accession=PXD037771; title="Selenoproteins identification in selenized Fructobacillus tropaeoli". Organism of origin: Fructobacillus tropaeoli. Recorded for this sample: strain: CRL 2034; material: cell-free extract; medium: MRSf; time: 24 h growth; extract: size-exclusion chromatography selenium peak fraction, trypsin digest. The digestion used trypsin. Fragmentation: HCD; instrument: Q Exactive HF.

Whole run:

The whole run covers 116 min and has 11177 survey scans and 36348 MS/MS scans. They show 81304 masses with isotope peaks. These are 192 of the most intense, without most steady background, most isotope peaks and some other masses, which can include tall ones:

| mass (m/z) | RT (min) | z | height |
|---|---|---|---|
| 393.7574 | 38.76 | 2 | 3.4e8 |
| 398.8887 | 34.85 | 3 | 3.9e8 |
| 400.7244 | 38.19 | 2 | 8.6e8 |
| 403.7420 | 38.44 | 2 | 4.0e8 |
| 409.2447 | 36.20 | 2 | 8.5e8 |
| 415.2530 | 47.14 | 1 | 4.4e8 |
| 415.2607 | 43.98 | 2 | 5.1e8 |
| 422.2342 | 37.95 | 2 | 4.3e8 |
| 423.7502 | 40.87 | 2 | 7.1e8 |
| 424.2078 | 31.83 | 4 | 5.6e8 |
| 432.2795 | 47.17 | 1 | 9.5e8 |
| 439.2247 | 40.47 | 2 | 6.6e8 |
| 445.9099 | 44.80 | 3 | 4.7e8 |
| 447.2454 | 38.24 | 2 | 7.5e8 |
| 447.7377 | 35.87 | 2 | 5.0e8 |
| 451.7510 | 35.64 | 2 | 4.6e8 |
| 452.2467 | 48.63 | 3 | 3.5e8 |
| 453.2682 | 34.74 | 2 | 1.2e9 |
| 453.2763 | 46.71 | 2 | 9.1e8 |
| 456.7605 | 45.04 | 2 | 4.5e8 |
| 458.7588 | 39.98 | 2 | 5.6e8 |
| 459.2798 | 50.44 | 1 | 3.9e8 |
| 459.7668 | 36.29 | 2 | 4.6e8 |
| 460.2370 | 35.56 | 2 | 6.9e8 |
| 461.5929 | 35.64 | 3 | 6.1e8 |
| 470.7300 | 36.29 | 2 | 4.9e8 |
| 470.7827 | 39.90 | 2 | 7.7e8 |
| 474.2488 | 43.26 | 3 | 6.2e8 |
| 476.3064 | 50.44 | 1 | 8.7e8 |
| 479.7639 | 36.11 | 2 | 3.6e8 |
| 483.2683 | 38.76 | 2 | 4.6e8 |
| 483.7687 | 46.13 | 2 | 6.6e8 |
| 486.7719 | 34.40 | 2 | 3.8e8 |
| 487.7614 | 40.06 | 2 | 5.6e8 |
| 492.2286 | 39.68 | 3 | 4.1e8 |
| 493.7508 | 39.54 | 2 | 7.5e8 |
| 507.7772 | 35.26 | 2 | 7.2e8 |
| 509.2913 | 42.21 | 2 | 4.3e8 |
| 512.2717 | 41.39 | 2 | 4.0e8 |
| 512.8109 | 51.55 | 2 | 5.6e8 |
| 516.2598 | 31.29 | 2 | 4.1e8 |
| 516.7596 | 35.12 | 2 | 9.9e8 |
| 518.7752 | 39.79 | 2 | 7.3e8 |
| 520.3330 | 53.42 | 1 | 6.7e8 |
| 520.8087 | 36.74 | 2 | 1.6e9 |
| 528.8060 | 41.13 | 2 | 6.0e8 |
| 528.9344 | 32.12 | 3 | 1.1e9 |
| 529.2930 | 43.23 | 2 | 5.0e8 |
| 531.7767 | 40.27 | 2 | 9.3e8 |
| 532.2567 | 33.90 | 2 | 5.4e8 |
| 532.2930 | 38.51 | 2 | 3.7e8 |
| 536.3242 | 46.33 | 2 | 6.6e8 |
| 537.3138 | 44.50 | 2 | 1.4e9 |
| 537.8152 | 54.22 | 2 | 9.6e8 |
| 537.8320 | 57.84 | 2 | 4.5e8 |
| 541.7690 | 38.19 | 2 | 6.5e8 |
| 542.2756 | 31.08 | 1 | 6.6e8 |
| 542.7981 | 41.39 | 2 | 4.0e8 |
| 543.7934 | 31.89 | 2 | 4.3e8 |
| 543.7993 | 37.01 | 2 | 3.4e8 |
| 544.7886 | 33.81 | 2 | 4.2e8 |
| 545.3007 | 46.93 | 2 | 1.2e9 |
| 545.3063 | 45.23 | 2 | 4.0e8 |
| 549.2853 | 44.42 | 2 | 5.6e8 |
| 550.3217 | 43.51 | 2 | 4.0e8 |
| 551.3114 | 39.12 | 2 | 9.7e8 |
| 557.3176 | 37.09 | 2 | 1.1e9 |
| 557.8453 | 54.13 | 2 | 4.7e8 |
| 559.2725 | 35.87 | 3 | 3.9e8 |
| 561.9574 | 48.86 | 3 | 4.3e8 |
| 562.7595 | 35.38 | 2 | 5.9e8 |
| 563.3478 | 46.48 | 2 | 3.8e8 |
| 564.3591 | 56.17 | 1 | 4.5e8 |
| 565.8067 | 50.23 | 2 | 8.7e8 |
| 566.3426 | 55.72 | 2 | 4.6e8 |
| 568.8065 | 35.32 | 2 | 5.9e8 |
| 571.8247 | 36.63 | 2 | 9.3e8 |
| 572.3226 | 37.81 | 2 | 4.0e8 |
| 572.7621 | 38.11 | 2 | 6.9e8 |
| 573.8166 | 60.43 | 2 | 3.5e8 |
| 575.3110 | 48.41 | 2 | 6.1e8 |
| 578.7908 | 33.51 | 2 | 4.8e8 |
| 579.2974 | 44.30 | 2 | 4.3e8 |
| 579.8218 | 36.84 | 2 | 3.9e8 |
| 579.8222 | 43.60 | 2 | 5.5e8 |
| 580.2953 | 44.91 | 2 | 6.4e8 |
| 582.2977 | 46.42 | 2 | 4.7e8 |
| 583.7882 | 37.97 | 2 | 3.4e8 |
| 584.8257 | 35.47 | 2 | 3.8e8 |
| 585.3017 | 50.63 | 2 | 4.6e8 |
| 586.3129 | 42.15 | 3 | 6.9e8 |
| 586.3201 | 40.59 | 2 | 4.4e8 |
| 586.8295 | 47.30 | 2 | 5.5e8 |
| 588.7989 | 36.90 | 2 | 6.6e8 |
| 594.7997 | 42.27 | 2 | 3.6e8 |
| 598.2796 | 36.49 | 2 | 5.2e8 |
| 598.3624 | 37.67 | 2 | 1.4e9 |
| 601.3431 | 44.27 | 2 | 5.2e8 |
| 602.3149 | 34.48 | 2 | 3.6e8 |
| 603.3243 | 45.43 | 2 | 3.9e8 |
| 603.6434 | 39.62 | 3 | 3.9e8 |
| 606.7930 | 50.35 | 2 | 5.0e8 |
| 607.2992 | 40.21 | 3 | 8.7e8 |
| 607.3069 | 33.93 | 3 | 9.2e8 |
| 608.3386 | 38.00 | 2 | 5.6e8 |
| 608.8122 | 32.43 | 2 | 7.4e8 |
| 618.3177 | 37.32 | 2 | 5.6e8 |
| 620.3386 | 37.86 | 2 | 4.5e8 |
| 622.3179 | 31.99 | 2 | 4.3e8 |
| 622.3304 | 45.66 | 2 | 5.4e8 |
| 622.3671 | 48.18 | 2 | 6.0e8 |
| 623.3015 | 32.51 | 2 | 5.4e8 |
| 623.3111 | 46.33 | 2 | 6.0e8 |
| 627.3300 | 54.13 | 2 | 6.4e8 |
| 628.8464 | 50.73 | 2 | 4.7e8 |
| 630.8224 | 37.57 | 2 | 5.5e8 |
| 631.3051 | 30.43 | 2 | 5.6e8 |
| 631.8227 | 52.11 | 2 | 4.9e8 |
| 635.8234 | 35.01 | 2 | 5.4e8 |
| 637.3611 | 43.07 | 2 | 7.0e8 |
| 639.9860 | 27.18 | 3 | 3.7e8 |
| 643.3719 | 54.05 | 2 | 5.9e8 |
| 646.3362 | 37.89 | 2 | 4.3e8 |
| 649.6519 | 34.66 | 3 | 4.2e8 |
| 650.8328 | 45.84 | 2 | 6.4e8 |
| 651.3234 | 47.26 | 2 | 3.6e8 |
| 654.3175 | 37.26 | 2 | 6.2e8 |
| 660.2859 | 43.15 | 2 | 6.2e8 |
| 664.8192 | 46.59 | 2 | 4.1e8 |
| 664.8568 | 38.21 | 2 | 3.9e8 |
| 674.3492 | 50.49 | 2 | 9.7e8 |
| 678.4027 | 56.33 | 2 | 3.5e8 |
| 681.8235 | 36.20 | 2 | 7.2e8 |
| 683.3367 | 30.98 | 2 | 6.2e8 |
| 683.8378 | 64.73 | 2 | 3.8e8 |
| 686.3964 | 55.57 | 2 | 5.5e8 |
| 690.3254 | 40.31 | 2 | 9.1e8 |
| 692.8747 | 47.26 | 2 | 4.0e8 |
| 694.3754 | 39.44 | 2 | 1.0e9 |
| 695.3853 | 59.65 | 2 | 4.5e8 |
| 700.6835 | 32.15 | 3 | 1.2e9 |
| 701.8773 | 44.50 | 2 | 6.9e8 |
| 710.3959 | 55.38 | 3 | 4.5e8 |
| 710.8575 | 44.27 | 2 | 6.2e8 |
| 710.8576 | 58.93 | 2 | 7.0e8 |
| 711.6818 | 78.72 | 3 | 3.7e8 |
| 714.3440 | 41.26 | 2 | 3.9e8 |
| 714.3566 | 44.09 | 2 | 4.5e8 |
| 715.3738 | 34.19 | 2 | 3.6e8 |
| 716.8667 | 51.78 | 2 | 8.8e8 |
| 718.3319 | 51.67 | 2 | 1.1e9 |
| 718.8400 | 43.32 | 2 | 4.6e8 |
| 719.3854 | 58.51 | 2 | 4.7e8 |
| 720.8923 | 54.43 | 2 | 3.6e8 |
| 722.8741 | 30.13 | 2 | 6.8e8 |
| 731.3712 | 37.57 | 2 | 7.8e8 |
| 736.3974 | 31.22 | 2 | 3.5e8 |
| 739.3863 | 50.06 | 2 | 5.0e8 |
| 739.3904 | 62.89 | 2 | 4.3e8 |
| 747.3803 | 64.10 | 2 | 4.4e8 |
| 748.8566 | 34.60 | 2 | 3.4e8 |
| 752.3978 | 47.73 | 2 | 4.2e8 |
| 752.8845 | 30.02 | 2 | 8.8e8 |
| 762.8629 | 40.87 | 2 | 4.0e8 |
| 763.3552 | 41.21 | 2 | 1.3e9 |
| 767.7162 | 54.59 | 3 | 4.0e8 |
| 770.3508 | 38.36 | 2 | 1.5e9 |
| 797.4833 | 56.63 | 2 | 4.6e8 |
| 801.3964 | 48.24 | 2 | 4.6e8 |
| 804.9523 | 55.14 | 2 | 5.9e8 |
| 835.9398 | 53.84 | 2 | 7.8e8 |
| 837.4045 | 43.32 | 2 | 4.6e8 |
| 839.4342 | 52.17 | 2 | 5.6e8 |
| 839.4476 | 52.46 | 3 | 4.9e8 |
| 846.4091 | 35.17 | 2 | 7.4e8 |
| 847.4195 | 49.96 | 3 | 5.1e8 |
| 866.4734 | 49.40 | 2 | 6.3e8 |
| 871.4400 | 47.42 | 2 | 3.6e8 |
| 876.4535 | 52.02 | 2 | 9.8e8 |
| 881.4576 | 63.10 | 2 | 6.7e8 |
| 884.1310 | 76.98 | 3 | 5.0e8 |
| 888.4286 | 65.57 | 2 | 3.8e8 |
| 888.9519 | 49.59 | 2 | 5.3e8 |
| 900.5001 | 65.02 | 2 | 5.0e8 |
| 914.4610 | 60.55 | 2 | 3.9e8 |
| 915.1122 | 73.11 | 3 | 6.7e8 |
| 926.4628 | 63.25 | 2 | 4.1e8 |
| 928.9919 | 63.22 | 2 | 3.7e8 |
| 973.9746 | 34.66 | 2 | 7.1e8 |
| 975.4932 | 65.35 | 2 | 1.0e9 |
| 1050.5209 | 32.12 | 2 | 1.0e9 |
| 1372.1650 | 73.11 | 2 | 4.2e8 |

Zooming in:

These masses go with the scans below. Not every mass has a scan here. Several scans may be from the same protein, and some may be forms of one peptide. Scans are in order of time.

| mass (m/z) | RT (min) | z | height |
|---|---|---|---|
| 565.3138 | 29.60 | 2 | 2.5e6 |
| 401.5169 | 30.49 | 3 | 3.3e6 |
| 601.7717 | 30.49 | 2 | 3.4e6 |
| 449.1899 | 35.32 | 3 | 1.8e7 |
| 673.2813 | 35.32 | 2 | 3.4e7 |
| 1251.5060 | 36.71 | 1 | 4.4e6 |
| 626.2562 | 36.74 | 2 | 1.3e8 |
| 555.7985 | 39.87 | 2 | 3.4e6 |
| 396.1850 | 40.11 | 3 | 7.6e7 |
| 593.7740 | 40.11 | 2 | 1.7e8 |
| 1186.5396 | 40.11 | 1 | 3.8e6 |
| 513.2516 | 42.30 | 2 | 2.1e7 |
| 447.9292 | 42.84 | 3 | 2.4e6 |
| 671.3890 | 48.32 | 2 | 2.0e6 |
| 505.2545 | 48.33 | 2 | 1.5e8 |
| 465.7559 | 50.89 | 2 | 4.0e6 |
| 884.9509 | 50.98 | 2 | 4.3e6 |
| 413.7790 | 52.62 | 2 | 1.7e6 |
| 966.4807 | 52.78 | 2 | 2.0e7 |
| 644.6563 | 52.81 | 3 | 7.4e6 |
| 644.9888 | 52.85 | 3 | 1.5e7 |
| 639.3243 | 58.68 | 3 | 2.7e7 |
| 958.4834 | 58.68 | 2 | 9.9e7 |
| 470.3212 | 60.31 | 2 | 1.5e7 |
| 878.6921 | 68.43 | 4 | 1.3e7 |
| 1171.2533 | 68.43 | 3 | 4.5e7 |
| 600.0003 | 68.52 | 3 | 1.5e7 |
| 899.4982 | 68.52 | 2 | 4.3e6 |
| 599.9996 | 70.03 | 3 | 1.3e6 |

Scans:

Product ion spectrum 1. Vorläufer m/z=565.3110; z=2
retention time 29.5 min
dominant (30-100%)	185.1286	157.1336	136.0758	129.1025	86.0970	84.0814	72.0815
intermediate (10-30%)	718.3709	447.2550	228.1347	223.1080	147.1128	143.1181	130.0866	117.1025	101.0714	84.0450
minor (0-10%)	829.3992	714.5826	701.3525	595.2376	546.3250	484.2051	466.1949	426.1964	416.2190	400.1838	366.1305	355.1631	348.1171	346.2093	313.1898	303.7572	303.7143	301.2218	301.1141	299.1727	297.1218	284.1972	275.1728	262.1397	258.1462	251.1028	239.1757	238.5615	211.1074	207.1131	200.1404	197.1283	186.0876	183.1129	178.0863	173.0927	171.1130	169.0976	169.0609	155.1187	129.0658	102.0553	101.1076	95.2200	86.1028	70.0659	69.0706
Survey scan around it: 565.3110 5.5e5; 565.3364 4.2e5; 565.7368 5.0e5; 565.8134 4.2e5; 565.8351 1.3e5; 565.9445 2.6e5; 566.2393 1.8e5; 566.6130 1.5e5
Assignment: IAVQGDVTAQK
Reliability: very likely
Alternatives: none
Annotated peaks: imm V 72.0815, imm Q-NH3 84.0450, imm K-NH3 84.0814, imm L/I 86.0970, imm Q 101.0714, imm K 101.1076, y1-H2O 129.1025, y1-NH3 130.0866, int AV-CO 143.1181, y1 147.1128, a2 157.1336, int AV 171.1130, int TA 173.0927, b2 185.1286, int QG 186.0876, int VQ-CO 200.1404, int VQ 228.1347, y2-NH3 258.1462, y2 275.1728, b3 284.1972, int AVQ 299.1727, int QGD 301.1141, y3 346.2093, int VQGD 400.1838, y4 447.2550, y5 546.3250, y7-NH3 701.3525, y7 718.3709, y8-NH3 829.3992

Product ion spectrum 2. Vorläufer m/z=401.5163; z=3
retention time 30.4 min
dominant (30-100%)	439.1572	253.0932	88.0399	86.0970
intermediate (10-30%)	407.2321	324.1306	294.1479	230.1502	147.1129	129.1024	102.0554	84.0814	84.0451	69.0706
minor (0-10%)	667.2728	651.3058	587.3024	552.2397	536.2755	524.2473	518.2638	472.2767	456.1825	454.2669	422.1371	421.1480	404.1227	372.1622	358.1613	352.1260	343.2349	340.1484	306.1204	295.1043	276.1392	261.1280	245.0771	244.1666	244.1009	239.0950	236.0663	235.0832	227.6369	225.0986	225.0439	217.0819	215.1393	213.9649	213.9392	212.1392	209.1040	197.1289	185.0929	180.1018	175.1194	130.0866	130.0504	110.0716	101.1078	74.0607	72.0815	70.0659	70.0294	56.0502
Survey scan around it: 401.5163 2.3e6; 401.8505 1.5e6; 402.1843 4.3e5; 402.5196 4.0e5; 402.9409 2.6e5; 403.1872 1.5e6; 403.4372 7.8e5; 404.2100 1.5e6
Assignment: DHADIDELM[Oxidation]K
Reliability: near certain
Alternatives: none
Annotated peaks: y1++ 74.0607, imm E-H2O 84.0451, imm K-NH3 84.0814, imm L/I 86.0970, a1 88.0399, imm K 101.1078, imm E 102.0554, imm H 110.0716, y1-H2O 129.1024, y1-NH3 130.0866, y1 147.1129, int HA 209.1040, int DE-CO 217.0819, a2 225.0986, y2-CH4SO 230.1502, b2-H2O 235.0832, int DE 245.0771, b2 253.0932, int LM[Oxidation] 261.1280, y2-H2O 276.1392, y2 294.1479, b3-H2O 306.1204, b3 324.1306, int IDE-H2O 340.1484, y3-CH4SO 343.2349, int IDE 358.1613, y3 407.2321, b4-H2O 421.1480, b4 439.1572, y4-CH4SO 472.2767, y4-H2O 518.2638, a5 524.2473, y4 536.2755, b5 552.2397, y5-CH4SO 587.3024, y5 651.3058, b6 667.2728

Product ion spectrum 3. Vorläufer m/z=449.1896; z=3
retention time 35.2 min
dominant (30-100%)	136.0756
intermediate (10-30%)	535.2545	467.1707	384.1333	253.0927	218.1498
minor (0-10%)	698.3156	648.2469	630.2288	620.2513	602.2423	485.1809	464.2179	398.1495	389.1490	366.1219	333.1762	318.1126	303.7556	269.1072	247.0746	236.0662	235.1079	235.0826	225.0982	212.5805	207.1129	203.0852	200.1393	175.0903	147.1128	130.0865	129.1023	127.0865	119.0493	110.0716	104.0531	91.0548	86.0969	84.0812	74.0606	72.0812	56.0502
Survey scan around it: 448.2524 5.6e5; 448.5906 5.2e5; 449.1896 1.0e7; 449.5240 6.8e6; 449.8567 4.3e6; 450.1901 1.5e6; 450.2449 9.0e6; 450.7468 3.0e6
Assignment: DHMTYYAMDAK
Reliability: near certain
Alternatives: none
Annotated peaks: y1++ 74.0606, imm K-NH3 84.0812, imm M 104.0531, imm H 110.0716, y1-H2O 129.1023, y1-NH3 130.0865, imm Y 136.0756, y1 147.1128, int AM-CO 175.0903, y2-H2O 200.1393, int AM 203.0852, int YA-CO 207.1129, y2 218.1498, a2 225.0982, b2-H2O 235.0826, int YA 235.1079, int MD 247.0746, b2 253.0927, int HM 269.1072, int AMD 318.1126, y3 333.1762, b3-H2O 366.1219, b3 384.1333, int AMDA 389.1490, y4 464.2179, b4-H2O 467.1707, b4 485.1809, y5 535.2545, a5 620.2513, b5-H2O 630.2288, b5 648.2469, y6 698.3156

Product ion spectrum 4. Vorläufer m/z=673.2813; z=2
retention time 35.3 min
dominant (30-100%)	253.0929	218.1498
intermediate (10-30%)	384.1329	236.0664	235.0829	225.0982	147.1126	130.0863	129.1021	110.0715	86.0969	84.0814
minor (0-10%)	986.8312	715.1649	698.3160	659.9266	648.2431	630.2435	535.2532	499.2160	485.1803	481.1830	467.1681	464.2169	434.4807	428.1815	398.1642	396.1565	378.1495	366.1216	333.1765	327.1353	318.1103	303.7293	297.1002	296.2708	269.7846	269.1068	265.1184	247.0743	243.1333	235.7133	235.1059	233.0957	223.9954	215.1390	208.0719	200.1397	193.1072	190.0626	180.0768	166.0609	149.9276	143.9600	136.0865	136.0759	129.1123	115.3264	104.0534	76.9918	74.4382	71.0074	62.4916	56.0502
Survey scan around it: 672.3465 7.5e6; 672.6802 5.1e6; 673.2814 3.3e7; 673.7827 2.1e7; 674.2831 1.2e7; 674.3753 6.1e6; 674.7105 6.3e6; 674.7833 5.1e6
Same neutral mass as scan 3, at another charge and at about the same time. The peaks in common include that scan's b4, b5, y1, y2, y3, y4, y5 and y6.
Assignment: DHMTYYAMDAK
Reliability: near certain
Alternatives: none
Annotated peaks: imm K-NH3 84.0814, imm M 104.0534, imm H 110.0715, y1-H2O 129.1021, y1-NH3 130.0863, imm Y 136.0759, y1 147.1126, y2-H2O 200.1397, y2 218.1498, a2 225.0982, int MT 233.0957, b2-H2O 235.0829, int YA 235.1059, int MD 247.0743, b2 253.0929, int TY 265.1184, int HM 269.1068, int AMD 318.1103, int YY 327.1353, y3 333.1765, b3-H2O 366.1216, int MTY-H2O 378.1495, b3 384.1329, int MTY 396.1565, int TYY 428.1815, y4 464.2169, b4-H2O 467.1681, b4 485.1803, int TYYA 499.2160, y5 535.2532, b5 648.2431, y6 698.3160

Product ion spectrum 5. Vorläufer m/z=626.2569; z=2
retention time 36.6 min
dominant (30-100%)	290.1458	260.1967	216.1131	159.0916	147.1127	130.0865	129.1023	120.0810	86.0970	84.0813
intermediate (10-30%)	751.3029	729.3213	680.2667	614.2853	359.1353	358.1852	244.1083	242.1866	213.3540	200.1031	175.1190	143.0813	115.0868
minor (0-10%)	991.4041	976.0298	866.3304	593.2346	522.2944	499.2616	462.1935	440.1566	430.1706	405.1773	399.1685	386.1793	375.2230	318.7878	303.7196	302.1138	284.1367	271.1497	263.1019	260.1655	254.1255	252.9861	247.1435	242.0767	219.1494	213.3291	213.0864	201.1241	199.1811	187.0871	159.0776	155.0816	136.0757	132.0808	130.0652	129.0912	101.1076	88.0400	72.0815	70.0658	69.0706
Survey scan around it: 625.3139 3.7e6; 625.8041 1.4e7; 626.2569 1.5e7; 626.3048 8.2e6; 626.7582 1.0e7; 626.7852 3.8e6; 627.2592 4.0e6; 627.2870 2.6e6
Assignment: AAGWDASMGDDR
Reliability: near certain
Alternatives: none
Annotated peaks: imm D 88.0400, a2 115.0868, b2 143.0813, imm W 159.0916, y1 175.1190, b3 200.1031, y2 290.1458, a4 358.1852, int GWD 359.1353, b4 386.1793, y3 405.1773, int AGWD 430.1706, y4 462.1935, y5 593.2346, y6 680.2667, y7 751.3029, y8 866.3304

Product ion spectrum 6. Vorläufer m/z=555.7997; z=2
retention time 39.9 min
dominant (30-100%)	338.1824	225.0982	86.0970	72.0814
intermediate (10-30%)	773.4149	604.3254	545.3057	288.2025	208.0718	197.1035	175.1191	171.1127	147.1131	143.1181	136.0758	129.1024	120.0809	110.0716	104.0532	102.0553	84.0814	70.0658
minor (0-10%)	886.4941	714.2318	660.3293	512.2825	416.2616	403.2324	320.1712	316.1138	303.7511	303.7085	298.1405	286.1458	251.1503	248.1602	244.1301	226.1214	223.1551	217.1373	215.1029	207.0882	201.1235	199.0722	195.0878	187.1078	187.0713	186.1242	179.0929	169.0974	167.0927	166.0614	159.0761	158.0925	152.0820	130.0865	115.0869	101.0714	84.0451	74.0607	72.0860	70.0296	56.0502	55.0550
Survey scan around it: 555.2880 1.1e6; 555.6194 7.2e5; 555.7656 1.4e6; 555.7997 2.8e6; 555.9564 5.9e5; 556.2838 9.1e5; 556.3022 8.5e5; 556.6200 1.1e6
Assignment: SHLLDELQR
Reliability: near certain
Alternatives: none
Annotated peaks: imm E-H2O 84.0451, imm L/I 86.0970, imm Q 101.0714, imm E 102.0553, imm H 110.0716, y1-NH3 158.0925, y1 175.1191, a2 197.1035, b2-H2O 207.0882, b2 225.0982, b3-H2O 320.1712, b3 338.1824, y3 416.2616, y8++ 512.2825, y4 545.3057, y5 660.3293, y6 773.4149, y7 886.4941

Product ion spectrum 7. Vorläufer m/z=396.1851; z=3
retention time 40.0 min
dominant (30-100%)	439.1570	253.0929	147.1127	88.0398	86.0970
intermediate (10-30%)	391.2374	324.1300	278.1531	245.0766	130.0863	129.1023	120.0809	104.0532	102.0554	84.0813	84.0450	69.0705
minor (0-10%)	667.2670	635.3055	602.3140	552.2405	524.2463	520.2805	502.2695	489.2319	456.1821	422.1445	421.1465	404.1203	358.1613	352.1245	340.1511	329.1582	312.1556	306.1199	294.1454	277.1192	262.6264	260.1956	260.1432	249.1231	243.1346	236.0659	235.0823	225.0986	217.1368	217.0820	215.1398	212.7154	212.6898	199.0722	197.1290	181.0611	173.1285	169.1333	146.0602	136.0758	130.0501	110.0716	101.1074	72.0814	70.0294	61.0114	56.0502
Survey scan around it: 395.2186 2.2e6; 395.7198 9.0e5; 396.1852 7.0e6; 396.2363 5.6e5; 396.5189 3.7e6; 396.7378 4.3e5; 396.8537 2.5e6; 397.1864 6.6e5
Relative to scan 2, the neutral mass is about 15.99 Da lighter. Shared peaks include scan 2's b2, b3, b4, b5, b6 and y1. Moved by the same mass: scan 2's y2 to 278.1531, y3 to 391.2374, y4 to 520.2805, y5 to 635.3055.
Assignment: DHADIDELMK
Reliability: near certain
Alternatives: none
Annotated peaks: imm E-H2O 84.0450, imm K-NH3 84.0813, imm L/I 86.0970, a1 88.0398, imm K 101.1074, imm E 102.0554, imm M 104.0532, imm H 110.0716, y1-H2O 129.1023, y1-NH3 130.0863, y1 147.1127, int EL-CO 215.1398, int DE-CO 217.0820, a2 225.0986, b2-H2O 235.0823, int EL 243.1346, int DE 245.0766, b2 253.0929, y2-H2O 260.1432, y2 278.1531, b3-H2O 306.1199, y8+++ 312.1556, b3 324.1300, int IDE-H2O 340.1511, int IDE 358.1613, y3 391.2374, b4-H2O 421.1465, b4 439.1570, y4-H2O 502.2695, y4 520.2805, a5 524.2463, b5 552.2405, y5 635.3055, b6 667.2670

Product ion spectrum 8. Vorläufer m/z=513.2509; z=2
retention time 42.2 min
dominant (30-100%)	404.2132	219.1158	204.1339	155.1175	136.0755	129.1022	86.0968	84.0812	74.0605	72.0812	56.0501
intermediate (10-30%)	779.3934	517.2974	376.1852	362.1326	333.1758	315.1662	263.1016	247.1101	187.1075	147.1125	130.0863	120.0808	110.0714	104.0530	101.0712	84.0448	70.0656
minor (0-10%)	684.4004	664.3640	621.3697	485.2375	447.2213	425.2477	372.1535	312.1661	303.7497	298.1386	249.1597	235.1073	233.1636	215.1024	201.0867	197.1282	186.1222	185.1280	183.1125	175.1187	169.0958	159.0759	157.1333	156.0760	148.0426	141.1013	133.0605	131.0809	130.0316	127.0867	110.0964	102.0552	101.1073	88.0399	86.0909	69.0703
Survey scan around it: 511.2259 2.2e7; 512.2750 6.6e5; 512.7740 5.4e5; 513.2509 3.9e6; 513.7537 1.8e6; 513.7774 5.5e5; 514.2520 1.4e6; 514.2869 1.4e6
Assignment: M[Oxidation]VDFLAEGK
Reliability: near certain
Alternatives: none
Annotated peaks: imm V 72.0812, imm E-H2O 84.0448, imm K-NH3 84.0812, imm L/I 86.0968, imm D 88.0399, imm K 101.1073, imm E 102.0552, imm M 104.0530, imm F 120.0808, y1-H2O 129.1022, y1-NH3 130.0863, y1 147.1125, int LA-CO 157.1333, b2-CH4SO 183.1125, int LA 185.1280, y2-H2O 186.1222, y2-NH3 187.1075, int AE 201.0867, y2 204.1339, int VD 215.1024, a2 219.1158, int DF-CO 235.1073, b2 247.1101, int DF 263.1016, b3-CH4SO 298.1386, y3-H2O 315.1662, y3 333.1758, int DFL 376.1852, y4 404.2132, int DFLA 447.2213, y5 517.2974, y6 664.3640, y7 779.3934

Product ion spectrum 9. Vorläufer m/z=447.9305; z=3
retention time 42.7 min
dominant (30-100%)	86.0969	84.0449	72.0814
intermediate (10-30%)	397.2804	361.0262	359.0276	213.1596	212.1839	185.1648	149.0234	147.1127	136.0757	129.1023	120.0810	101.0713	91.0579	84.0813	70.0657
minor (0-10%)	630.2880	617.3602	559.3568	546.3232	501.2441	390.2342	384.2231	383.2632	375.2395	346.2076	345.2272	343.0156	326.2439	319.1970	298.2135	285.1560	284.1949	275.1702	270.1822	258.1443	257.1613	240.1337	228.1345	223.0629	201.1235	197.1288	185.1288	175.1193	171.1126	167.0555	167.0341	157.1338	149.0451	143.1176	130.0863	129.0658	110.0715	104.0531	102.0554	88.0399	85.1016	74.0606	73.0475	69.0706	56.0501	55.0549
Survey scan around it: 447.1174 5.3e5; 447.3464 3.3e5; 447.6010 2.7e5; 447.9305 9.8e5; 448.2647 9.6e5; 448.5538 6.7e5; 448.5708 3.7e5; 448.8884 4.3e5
Against scan 1, this peptide measures about 212.16 Da heavier. Recurring here: scan 1's y1, y2, y3 and y5. Moved by the same mass: that scan's b2 to 397.2804 (b4 here).
Assignment: VLIAVQGDVTAQK
Reliability: near certain
Alternatives: none
Annotated peaks: imm V 72.0814, y1++ 74.0606, imm Q-NH3 84.0449, imm K-NH3 84.0813, imm L/I 86.0969, imm D 88.0399, imm Q 101.0713, y1-H2O 129.1023, y1-NH3 130.0863, int AV-CO 143.1176, y1 147.1127, int IA-CO 157.1338, int AV 171.1126, int IA 185.1288, a2 185.1648, int VT 201.1235, b2 213.1596, int VQ 228.1345, y2-H2O 257.1613, y2-NH3 258.1443, y2 275.1702, int IAV 284.1949, int VQG 285.1560, int LIA 298.2135, b3 326.2439, y3 346.2076, b4 397.2804, y5 546.3232

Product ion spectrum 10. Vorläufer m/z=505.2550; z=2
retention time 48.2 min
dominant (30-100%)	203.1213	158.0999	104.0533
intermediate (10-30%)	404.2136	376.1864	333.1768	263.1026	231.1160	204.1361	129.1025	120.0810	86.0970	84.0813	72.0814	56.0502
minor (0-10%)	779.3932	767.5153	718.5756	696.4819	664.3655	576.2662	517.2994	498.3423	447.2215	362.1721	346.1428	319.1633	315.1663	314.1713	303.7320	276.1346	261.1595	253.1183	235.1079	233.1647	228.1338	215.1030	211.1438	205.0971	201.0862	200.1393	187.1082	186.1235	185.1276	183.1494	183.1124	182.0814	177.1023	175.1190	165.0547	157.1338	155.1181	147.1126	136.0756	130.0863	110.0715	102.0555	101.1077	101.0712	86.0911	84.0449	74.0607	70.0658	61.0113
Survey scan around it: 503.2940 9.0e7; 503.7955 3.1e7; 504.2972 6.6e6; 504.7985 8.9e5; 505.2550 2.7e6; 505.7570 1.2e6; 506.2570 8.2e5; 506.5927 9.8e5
Compared with scan 8, the neutral mass is about 15.99 Da lighter. Shared peaks include scan 8's y1, y2, y3, y4, y5, y6 and y7. Shifted by that mass: scan 8's b2 to 231.1160.
Assignment: MVDFLAEGK
Reliability: near certain
Alternatives: none
Annotated peaks: imm V 72.0814, imm E-H2O 84.0449, imm K-NH3 84.0813, imm L/I 86.0970, imm K 101.1077, imm E 102.0555, imm M 104.0533, imm F 120.0810, y1-H2O 129.1025, y1-NH3 130.0863, y1 147.1126, int LA-CO 157.1338, int LA 185.1276, y2-H2O 186.1235, y2-NH3 187.1082, int AE 201.0862, a2 203.1213, y2 204.1361, int VD 215.1030, b2 231.1160, int FL-CO 233.1647, int DF-CO 235.1079, int FL 261.1595, int DF 263.1026, int LAE 314.1713, y3-H2O 315.1663, y3 333.1768, b3 346.1428, int VDF 362.1721, int DFL 376.1864, y4 404.2136, int DFLA 447.2215, y5 517.2994, y6 664.3655, y7 779.3932

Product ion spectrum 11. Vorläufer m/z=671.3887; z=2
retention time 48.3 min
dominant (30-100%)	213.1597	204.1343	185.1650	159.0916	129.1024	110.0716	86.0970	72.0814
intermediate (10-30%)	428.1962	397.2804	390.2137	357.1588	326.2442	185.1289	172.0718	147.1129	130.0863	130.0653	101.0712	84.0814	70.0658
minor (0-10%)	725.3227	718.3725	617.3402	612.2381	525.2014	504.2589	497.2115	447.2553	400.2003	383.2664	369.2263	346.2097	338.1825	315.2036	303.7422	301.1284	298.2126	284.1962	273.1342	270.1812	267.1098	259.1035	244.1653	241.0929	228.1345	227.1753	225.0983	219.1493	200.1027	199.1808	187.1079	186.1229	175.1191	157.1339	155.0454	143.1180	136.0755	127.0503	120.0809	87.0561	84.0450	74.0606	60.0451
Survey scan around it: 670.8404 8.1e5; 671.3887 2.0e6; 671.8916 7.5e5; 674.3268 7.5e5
Same neutral mass as scan 9, in a different charge state, but 6 min later. Recurring here: scan 9's b2, b3, b4, y1 and y3.
Assignment: VLIAVQGDVTAQK
Reliability: near certain
Alternatives: none
Annotated peaks: imm V 72.0814, imm T 74.0606, imm Q-NH3 84.0450, imm K-NH3 84.0814, imm L/I 86.0970, imm Q 101.0712, y1-H2O 129.1024, y1-NH3 130.0863, y1 147.1129, a2 185.1650, b2 213.1597, int IAV 284.1962, int LIA 298.2126, b3 326.2442, y3 346.2097, b4 397.2804, y4 447.2553, y7 718.3725

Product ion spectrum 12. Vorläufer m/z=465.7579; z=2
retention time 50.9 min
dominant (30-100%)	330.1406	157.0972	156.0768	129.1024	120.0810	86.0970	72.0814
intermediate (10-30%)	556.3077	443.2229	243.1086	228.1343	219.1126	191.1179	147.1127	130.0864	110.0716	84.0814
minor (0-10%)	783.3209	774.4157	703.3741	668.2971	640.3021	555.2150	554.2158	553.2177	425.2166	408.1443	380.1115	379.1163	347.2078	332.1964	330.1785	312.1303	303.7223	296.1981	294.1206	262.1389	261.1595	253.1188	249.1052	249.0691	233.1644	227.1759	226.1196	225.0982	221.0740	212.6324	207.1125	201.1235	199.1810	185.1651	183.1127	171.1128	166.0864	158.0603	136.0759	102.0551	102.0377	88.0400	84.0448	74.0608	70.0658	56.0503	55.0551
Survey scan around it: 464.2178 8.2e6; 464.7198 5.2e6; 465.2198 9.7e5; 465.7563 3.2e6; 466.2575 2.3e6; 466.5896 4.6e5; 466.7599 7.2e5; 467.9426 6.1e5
Assignment: GVAFLISSH
Reliability: near certain
Alternatives: none
Annotated peaks: imm V 72.0814, imm L/I 86.0970, imm H 110.0716, imm F 120.0810, a2 129.1024, y1 156.0768, b2 157.0972, int VA 171.1128, int IS-H2O 183.1127, int AF-CO 191.1179, int LI-CO 199.1810, int IS 201.1235, int AF 219.1126, y2-H2O 225.0982, int LI 227.1759, b3 228.1343, int FL-CO 233.1644, y2 243.1086, int FL 261.1595, y3-H2O 312.1303, y3 330.1406, int AFL 332.1964, y4-H2O 425.2166, y4 443.2229, y5 556.3077, y6 703.3741, y7 774.4157

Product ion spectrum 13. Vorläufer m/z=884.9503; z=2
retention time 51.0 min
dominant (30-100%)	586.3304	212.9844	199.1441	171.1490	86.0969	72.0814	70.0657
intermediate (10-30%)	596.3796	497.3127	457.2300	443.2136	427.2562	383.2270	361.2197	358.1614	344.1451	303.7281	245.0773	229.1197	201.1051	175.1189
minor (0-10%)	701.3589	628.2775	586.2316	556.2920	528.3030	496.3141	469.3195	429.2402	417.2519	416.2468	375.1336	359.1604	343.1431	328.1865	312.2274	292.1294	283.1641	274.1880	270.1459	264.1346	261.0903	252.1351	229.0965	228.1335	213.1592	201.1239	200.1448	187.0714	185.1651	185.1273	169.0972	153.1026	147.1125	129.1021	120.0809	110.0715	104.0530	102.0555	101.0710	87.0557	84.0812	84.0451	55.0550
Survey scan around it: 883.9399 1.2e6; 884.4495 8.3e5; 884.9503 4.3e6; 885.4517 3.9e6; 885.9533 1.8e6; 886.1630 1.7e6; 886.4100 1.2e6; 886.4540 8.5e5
Assignment: VVLDEPMNGLDPQSVR
Reliability: near certain
Alternatives: none
Annotated peaks: imm P 70.0657, imm V 72.0814, imm E-H2O 84.0451, imm L/I 86.0969, imm N 87.0557, imm Q 101.0710, imm E 102.0555, imm M 104.0530, a2 171.1490, y1 175.1189, int VL-CO 185.1651, b2 199.1441, int LD-CO 201.1239, int VL 213.1592, int LD 229.1197, int DE 245.0773, y2 274.1880, b3 312.2274, int VLD 328.1865, int PMN 343.1431, int LDE 358.1614, y3 361.2197, b4 427.2562, int VLDE 457.2300, a5 528.3030, b5 556.2920, y5 586.3304, int PMNGLD 628.2775, y6 701.3589

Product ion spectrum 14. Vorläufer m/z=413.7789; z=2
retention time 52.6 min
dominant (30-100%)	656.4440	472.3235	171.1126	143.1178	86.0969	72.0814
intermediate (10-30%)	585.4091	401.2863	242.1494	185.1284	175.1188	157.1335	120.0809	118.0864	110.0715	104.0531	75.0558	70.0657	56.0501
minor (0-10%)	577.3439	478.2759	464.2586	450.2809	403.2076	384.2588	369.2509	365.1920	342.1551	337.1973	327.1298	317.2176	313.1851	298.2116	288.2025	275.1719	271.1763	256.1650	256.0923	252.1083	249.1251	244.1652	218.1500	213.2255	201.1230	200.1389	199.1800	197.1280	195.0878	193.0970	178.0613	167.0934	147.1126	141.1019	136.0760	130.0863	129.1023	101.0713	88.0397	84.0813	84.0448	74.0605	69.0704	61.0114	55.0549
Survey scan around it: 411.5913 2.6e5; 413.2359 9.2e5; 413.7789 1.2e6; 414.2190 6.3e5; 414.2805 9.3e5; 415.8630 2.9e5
Assignment: GIAIALIR
Reliability: near certain
Alternatives: none
Annotated peaks: imm L/I 86.0969, a2 143.1178, int IA-CO 157.1335, b2 171.1126, y1 175.1188, int IA 185.1284, b3 242.1494, int AIA 256.1650, y2-NH3 271.1763, y2 288.2025, int IAI 298.2116, int IAIA 369.2509, y3-NH3 384.2588, y3 401.2863, y4 472.3235, y5 585.4091, y6 656.4440

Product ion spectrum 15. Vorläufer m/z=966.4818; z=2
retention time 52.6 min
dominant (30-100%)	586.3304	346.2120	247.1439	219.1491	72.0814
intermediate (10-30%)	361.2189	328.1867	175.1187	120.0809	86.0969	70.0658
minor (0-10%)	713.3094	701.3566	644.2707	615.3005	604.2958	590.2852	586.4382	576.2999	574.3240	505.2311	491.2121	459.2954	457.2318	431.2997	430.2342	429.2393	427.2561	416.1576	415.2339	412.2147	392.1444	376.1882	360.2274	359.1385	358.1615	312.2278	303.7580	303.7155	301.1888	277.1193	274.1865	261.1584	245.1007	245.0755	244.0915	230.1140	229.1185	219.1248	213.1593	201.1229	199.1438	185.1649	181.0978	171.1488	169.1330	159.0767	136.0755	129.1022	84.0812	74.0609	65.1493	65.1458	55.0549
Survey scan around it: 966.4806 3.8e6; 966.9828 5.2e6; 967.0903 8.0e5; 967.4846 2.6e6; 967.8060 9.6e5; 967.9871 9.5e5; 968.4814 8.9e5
Compared with scan 13, this peptide measures about 163.06 Da heavier. Shared peaks include scan 13's y1, y2, y3, y5 and y6.
Assignment: FVVLDEPM[Oxidation]NGLDPQSVR
Reliability: near certain
Alternatives: none
Annotated peaks: imm P 70.0658, imm V 72.0814, imm L/I 86.0969, imm F 120.0809, int VV-CO 171.1488, y1 175.1187, int VL-CO 185.1649, int VV 199.1438, int LD-CO 201.1229, int VL 213.1593, a2 219.1491, int LD 229.1185, int DE 245.0755, b2 247.1439, y2 274.1865, int VVL 312.2278, int VLD 328.1867, b3 346.2120, int LDE 358.1615, int PM[Oxidation]N 359.1385, y3 361.2189, int PM[Oxidation]NG 416.1576, int VVLD 427.2561, a4 431.2997, int VLDE 457.2318, b4 459.2954, b5 574.3240, y5 586.3304, y11++ 615.3005, int PM[Oxidation]NGLD 644.2707, y6 701.3566

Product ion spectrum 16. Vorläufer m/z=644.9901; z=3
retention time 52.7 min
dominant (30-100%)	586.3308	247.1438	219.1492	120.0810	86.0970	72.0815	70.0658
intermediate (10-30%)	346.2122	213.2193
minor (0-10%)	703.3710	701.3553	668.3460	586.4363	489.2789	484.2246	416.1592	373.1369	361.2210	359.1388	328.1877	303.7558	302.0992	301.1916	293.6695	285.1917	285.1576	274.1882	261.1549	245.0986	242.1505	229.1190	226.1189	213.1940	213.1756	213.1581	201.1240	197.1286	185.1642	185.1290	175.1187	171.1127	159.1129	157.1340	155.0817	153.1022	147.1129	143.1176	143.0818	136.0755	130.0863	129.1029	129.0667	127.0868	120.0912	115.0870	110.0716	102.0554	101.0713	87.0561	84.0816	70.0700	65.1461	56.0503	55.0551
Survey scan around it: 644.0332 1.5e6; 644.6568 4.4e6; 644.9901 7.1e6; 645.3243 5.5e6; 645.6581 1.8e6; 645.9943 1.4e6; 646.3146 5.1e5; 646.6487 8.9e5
Assignment: FVVLDEPM[Oxidation]NGLDPQSVR at M+1
Reliability: near certain
Alternatives: none
Annotated peaks: imm P 70.0658, imm V 72.0815, imm L/I 86.0970, imm N 87.0561, imm Q 101.0713, imm E 102.0554, imm F 120.0810, int GL-CO 143.1176, int GL 171.1127, y1 175.1187, int VL-CO 185.1642, int LD-CO 201.1240, int VL 213.1581, a2 219.1492, int PQ 226.1189, int LD 229.1190, b2 247.1438, y2 274.1882, y5-NH3++ 285.1576, y5++ 293.6695, int VLD 328.1877, b3 346.2122, int PM[Oxidation]N 359.1388, y3 361.2210, int PM[Oxidation]NG 416.1592, y4 489.2789, y5 586.3308, y6 701.3553, b6 703.3710

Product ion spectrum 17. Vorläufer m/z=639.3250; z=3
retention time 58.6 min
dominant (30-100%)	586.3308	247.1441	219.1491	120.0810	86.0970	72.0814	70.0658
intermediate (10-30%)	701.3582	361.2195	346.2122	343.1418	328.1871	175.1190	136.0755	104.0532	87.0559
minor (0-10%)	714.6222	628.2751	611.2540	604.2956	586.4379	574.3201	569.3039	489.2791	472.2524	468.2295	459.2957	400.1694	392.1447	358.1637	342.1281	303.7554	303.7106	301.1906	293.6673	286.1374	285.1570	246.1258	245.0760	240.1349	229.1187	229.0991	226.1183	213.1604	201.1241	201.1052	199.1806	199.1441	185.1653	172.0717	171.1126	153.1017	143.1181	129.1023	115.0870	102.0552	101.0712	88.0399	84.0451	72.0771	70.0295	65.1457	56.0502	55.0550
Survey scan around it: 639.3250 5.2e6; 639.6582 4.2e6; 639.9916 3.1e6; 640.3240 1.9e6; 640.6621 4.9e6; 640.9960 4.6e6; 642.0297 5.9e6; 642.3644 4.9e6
Compared with scan 15, this peptide measures about 16.00 Da lighter. The peaks in common include that scan's b2, b3, b4, b5, y1, y3, y5 and y6.
Assignment: FVVLDEPMNGLDPQSVR
Reliability: near certain
Alternatives: none
Annotated peaks: imm P 70.0658, imm V 72.0814, imm E-H2O 84.0451, imm L/I 86.0970, imm N 87.0559, imm D 88.0399, imm Q 101.0712, imm E 102.0552, imm M 104.0532, imm F 120.0810, int GL-CO 143.1181, int GL 171.1126, int NG 172.0717, y1 175.1190, int VL-CO 185.1653, int VV 199.1441, int PM-CO 201.1052, int LD-CO 201.1241, int VL 213.1604, a2 219.1491, int PQ 226.1183, int PM 229.0991, int LD 229.1187, int DE 245.0760, b2 247.1441, y5-NH3++ 285.1570, int GLD 286.1374, y5++ 293.6673, int VLD 328.1871, int DEP 342.1281, int PMN 343.1418, b3 346.2122, int LDE 358.1637, y3 361.2195, b4 459.2957, y4-NH3 472.2524, y4 489.2791, y5-NH3 569.3039, b5 574.3201, y5 586.3308, int PMNGLD 628.2751, y6 701.3582

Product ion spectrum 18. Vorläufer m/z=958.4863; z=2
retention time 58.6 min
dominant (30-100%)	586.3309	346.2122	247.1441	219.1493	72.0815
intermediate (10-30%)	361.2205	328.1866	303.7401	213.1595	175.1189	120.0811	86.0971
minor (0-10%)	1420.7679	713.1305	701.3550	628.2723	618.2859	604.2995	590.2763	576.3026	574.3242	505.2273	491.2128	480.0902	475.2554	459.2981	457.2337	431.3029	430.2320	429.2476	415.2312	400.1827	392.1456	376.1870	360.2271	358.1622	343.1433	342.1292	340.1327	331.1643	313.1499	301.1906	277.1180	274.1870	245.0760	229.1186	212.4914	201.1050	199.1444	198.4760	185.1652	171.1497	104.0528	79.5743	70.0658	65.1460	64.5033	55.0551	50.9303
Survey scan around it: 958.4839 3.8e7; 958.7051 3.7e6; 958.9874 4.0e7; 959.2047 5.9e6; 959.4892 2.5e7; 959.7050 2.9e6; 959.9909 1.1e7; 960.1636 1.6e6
The same neutral mass as scan 17, in a different charge state and at about the same time. The peaks in common include that scan's b2, b3, b4, b5, y1, y3, y5 and y6.
Assignment: FVVLDEPMNGLDPQSVR
Reliability: near certain
Alternatives: none
Annotated peaks: imm P 70.0658, imm V 72.0815, imm L/I 86.0971, imm M 104.0528, imm F 120.0811, int VV-CO 171.1497, y1 175.1189, int VL-CO 185.1652, int VV 199.1444, int VL 213.1595, a2 219.1493, int LD 229.1186, int DE 245.0760, b2 247.1441, y2 274.1870, int PQS 313.1499, int VLD 328.1866, int DEP 342.1292, int PMN 343.1433, b3 346.2122, int LDE 358.1622, y3 361.2205, int NGLD 400.1827, a4 431.3029, b4 459.2981, b5 574.3242, y5 586.3309, int PMNGLD 628.2723, y6 701.3550

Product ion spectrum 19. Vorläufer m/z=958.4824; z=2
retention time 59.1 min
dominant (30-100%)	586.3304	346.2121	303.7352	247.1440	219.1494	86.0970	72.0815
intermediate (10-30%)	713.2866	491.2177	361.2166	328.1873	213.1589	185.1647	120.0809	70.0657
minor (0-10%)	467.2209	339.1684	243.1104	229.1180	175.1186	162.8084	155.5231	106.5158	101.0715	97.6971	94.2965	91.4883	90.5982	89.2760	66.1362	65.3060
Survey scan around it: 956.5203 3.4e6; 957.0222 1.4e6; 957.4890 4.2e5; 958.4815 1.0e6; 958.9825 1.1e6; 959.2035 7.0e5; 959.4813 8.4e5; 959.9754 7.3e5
Same neutral mass as scan 17, in a different charge state and at about the same time. Shared peaks include that scan's b2, b3, y1, y3 and y5.
Assignment: FVVLDEPMNGLDPQSVR
Reliability: very likely
Alternatives: none
Annotated peaks: imm P 70.0657, imm V 72.0815, imm L/I 86.0970, imm Q 101.0715, imm F 120.0809, y1 175.1186, int VL-CO 185.1647, int VL 213.1589, a2 219.1494, int LD 229.1180, b2 247.1440, int VLD 328.1873, b3 346.2121, y3 361.2166, y5 586.3304

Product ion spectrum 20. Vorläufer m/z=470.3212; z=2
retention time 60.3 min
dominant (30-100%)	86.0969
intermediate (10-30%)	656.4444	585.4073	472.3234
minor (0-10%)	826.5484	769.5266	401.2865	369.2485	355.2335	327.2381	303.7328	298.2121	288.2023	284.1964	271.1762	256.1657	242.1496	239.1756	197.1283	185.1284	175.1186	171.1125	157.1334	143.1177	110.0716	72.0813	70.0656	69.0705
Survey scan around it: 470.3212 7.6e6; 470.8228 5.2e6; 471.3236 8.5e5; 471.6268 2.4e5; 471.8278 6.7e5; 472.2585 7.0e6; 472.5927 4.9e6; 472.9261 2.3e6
Against scan 14, this peptide measures about 113.08 Da heavier. Recurring here: that scan's y1, y2, y3, y4, y5 and y6. Shifted by that mass: scan 14's b2 to 284.1964 (b3 here), b3 to 355.2335 (b4 here).
Assignment: LGIAIALIR
Reliability: near certain
Alternatives: none
Annotated peaks: imm L/I 86.0969, a2 143.1177, int IA-CO 157.1334, b2 171.1125, y1 175.1186, int IA 185.1284, int GIA 242.1496, int AIA 256.1657, y2-NH3 271.1762, b3 284.1964, y2 288.2023, int IAI 298.2121, a4 327.2381, b4 355.2335, int IAIA 369.2485, y3 401.2865, y4 472.3234, y5 585.4073, y6 656.4444, y7 769.5266, y8 826.5484

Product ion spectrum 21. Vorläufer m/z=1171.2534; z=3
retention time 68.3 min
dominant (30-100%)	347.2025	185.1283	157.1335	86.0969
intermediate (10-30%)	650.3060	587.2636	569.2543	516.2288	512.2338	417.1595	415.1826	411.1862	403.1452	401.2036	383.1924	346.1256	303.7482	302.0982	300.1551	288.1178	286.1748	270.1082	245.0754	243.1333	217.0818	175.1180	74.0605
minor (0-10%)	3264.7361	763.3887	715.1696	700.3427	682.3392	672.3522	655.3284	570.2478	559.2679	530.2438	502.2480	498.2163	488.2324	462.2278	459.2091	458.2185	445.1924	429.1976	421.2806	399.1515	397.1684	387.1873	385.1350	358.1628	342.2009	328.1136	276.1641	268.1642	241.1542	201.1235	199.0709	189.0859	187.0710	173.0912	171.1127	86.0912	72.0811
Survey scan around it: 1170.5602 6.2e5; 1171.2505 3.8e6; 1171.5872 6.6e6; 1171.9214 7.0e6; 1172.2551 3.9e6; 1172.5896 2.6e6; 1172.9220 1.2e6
Assignment: LATDEGLEVTDIQTGQGNLEDHLLSVLSTDATR
Reliability: very likely
Alternatives: none
Annotated peaks: imm V 72.0811, imm T 74.0605, imm L/I 86.0969, a2 157.1335, int GL 171.1127, int AT 173.0912, y1 175.1180, b2 185.1283, int EG 187.0710, int ST 189.0859, int TD-H2O 199.0709, int VT 201.1235, int TD 217.0818, int LE 243.1333, int DE 245.0754, b3-H2O 268.1642, int ATD-H2O 270.1082, y2 276.1641, b3 286.1748, int ATD 288.1178, int EGL 300.1551, int DEG 302.0982, int LEV 342.2009, y3 347.2025, b4-H2O 383.1924, b4 401.2036, int TDEG 403.1452, int DEGL 415.1826, int ATDE 417.1595, int EGLE 429.1976, int EVTD 445.1924, int TDIQ 458.2185, y4 462.2278, a5 502.2480, b5-H2O 512.2338, b5 530.2438, a6 559.2679, b6-H2O 569.2543, b6 587.2636, y6 650.3060, a7 672.3522, b7-H2O 682.3392, b7 700.3427, y7 763.3887

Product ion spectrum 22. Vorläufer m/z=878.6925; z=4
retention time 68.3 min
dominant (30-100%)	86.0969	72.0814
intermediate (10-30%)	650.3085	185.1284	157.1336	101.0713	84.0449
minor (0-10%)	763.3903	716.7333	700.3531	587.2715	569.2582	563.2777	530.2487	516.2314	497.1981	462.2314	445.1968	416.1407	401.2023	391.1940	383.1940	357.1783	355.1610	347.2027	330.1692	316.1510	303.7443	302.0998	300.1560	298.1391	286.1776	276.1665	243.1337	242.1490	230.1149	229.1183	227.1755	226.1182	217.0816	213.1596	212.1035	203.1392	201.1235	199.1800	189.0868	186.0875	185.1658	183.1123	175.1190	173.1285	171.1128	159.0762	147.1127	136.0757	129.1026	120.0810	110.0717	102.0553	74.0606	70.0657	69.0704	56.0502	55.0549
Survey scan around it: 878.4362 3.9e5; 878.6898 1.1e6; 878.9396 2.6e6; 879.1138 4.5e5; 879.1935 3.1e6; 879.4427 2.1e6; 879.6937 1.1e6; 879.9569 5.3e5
The same neutral mass as scan 21, at another charge and at about the same time. The peaks in common include that scan's b6, b7, y1, y2, y3, y4, y6 and y7.
Assignment: LATDEGLEVTDIQTGQGNLEDHLLSVLSTDATR
Reliability: very likely
Alternatives: none
Annotated peaks: imm V 72.0814, imm T 74.0606, imm E-H2O 84.0449, imm L/I 86.0969, imm Q 101.0713, imm E 102.0553, imm H 110.0717, a2 157.1336, int TG 159.0762, int GL 171.1128, int VT-CO 173.1285, y1 175.1190, int VT-H2O 183.1123, b2 185.1284, int VL-CO 185.1658, int GQ 186.0875, int ST 189.0868, int LL-CO 199.1800, int VT 201.1235, int QT-H2O 212.1035, int VL 213.1596, int TD 217.0816, int LL 227.1755, int EV 229.1183, int QT 230.1149, int IQ 242.1490, int LE 243.1337, y2 276.1665, b3 286.1776, int VTD-H2O 298.1391, int EGL 300.1560, int DEG 302.0998, int VTD 316.1510, y3 347.2027, int DIQ 357.1783, b4-H2O 383.1940, b4 401.2023, y4-NH3 445.1968, y4 462.2314, b5 530.2487, y5 563.2777, b6-H2O 569.2582, b6 587.2715, y6 650.3085, b7 700.3531, y7 763.3903

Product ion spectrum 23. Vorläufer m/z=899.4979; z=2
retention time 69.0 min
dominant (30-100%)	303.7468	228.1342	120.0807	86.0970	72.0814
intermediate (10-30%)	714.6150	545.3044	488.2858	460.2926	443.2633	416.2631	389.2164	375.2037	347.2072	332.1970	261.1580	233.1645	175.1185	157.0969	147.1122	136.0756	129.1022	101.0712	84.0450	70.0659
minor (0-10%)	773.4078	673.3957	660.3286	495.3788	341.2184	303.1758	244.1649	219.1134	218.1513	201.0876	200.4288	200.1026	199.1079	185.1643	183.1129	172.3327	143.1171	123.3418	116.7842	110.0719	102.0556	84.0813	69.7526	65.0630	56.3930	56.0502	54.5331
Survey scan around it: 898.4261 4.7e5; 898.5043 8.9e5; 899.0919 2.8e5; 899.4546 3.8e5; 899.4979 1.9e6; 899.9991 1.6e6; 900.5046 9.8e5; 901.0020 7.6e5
Against scan 6, the neutral mass is about 687.40 Da heavier. Recurring here: that scan's y1, y3, y4, y5 and y6.
Assignment: GVAFLISSHLLDELQR
Reliability: near certain
Alternatives: none
Annotated peaks: imm V 72.0814, imm E-H2O 84.0450, imm L/I 86.0970, imm Q 101.0712, imm E 102.0556, imm H 110.0719, imm F 120.0807, a2 129.1022, b2 157.0969, y1 175.1185, int AF 219.1134, b3 228.1342, int FL-CO 233.1645, int FL 261.1580, y2 303.1758, int AFL 332.1970, a4 347.2072, b4 375.2037, y3 416.2631, a5 460.2926, b5 488.2858, y4 545.3044, y5 660.3286, y6 773.4078

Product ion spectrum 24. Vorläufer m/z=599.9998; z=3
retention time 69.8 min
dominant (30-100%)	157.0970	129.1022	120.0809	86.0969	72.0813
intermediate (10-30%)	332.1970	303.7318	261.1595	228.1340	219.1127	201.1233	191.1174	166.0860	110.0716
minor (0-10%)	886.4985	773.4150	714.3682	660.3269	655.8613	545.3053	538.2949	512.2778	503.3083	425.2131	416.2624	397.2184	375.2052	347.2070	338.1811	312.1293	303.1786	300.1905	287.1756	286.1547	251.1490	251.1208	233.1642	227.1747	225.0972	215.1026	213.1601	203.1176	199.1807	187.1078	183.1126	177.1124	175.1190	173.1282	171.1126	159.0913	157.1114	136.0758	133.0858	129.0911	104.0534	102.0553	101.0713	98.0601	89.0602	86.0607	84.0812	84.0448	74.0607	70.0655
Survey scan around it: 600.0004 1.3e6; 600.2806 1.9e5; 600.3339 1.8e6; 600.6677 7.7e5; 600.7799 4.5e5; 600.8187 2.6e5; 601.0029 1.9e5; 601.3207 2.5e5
Same neutral mass as scan 23, at another charge. The peaks in common include scan 23's b3, b4, y1, y2, y3, y4, y5 and y6.
Assignment: GVAFLISSHLLDELQR
Reliability: near certain
Alternatives: none
Annotated peaks: imm V 72.0813, imm E-H2O 84.0448, imm L/I 86.0969, imm Q 101.0713, imm E 102.0553, imm H 110.0716, imm F 120.0809, a2 129.1022, b2 157.0970, int VA 171.1126, int IS-CO 173.1282, y1 175.1190, int IS-H2O 183.1126, int AF-CO 191.1174, int LI-CO 199.1807, int IS 201.1233, int AF 219.1127, int SH 225.0972, int LI 227.1747, b3 228.1340, int FL-CO 233.1642, int HL 251.1490, int FL 261.1595, y2-NH3 286.1547, y2 303.1786, int SSH 312.1293, int AFL 332.1970, int SHL 338.1811, a4 347.2070, b4 375.2052, y3 416.2624, int ISSH 425.2131, y8++ 512.2778, y4 545.3053, y11++ 655.8613, y5 660.3269, y6 773.4150, y7 886.4985

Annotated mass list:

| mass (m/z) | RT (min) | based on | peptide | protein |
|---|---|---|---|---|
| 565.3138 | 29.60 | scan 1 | IAVQGDVTAQK | ABC transporter ATP-binding protein (A0A3F3HC81) |
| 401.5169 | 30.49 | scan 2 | DHADIDELM[Oxidation]K | ABC transporter ATP-binding protein (A0A3F3HC81) |
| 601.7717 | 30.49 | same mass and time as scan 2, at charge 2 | DHADIDELM[Oxidation]K | ABC transporter ATP-binding protein (A0A3F3HC81) |
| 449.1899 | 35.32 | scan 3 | DHMTYYAMDAK | ABC transporter ATP-binding protein (A0A3F3HC81) |
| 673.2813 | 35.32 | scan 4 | DHMTYYAMDAK | ABC transporter ATP-binding protein (A0A3F3HC81) |
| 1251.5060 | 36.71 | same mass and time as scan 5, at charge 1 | AAGWDASMGDDR | ABC transporter ATP-binding protein (A0A3F3HC81) |
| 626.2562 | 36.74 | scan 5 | AAGWDASMGDDR | ABC transporter ATP-binding protein (A0A3F3HC81) |
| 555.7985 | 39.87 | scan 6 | SHLLDELQR | ABC transporter ATP-binding protein (A0A3F3HC81) |
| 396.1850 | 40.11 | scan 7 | DHADIDELMK | ABC transporter ATP-binding protein (A0A3F3HC81) |
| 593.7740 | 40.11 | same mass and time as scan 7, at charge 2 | DHADIDELMK | ABC transporter ATP-binding protein (A0A3F3HC81) |
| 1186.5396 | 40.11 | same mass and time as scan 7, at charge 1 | DHADIDELMK | ABC transporter ATP-binding protein (A0A3F3HC81) |
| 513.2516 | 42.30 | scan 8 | M[Oxidation]VDFLAEGK | ABC transporter ATP-binding protein (A0A3F3HC81) |
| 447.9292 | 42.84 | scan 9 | VLIAVQGDVTAQK | ABC transporter ATP-binding protein (A0A3F3HC81) |
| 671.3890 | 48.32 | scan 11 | VLIAVQGDVTAQK | ABC transporter ATP-binding protein (A0A3F3HC81) |
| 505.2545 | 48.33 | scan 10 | MVDFLAEGK | ABC transporter ATP-binding protein (A0A3F3HC81) |
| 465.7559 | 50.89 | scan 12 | GVAFLISSH | ABC transporter ATP-binding protein (A0A3F3HC81) |
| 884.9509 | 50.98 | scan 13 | VVLDEPMNGLDPQSVR | ABC transporter ATP-binding protein (A0A3F3HC81) |
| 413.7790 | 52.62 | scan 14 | GIAIALIR | ABC transporter ATP-binding protein (A0A3F3HC81) |
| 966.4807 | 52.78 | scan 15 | FVVLDEPM[Oxidation]NGLDPQSVR | ABC transporter ATP-binding protein (A0A3F3HC81) |
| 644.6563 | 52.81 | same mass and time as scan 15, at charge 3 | FVVLDEPM[Oxidation]NGLDPQSVR | ABC transporter ATP-binding protein (A0A3F3HC81) |
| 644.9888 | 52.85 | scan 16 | FVVLDEPM[Oxidation]NGLDPQSVR at M+1 | ABC transporter ATP-binding protein (A0A3F3HC81) |
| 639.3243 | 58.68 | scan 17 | FVVLDEPMNGLDPQSVR | ABC transporter ATP-binding protein (A0A3F3HC81) |
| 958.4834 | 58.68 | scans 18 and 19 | FVVLDEPMNGLDPQSVR | ABC transporter ATP-binding protein (A0A3F3HC81) |
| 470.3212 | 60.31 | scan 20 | LGIAIALIR | ABC transporter ATP-binding protein (A0A3F3HC81) |
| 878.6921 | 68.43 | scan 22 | LATDEGLEVTDIQTGQGNLEDHLLSVLSTDATR | ABC transporter ATP-binding protein (A0A3F3HC81) |
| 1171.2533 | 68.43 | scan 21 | LATDEGLEVTDIQTGQGNLEDHLLSVLSTDATR | ABC transporter ATP-binding protein (A0A3F3HC81) |
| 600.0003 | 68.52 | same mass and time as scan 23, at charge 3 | GVAFLISSHLLDELQR | ABC transporter ATP-binding protein (A0A3F3HC81) |
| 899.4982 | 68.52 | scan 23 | GVAFLISSHLLDELQR | ABC transporter ATP-binding protein (A0A3F3HC81) |
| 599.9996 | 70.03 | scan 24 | GVAFLISSHLLDELQR | ABC transporter ATP-binding protein (A0A3F3HC81) |

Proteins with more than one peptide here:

- Scans 1, 2, 3, 4, 5, 6, 7, 8, 9, 10, 11, 12, 13, 14, 15, 16, 17, 18, 19, 20, 21, 22, 23 and 24: 14 peptides of ABC transporter ATP-binding protein (FTRO_0070210, A0A3F3HC81). These scans cover residues 95-115, 140-148, 152-168, 181-196, 215-223, 242-266 and 270-302 of its 303 residues.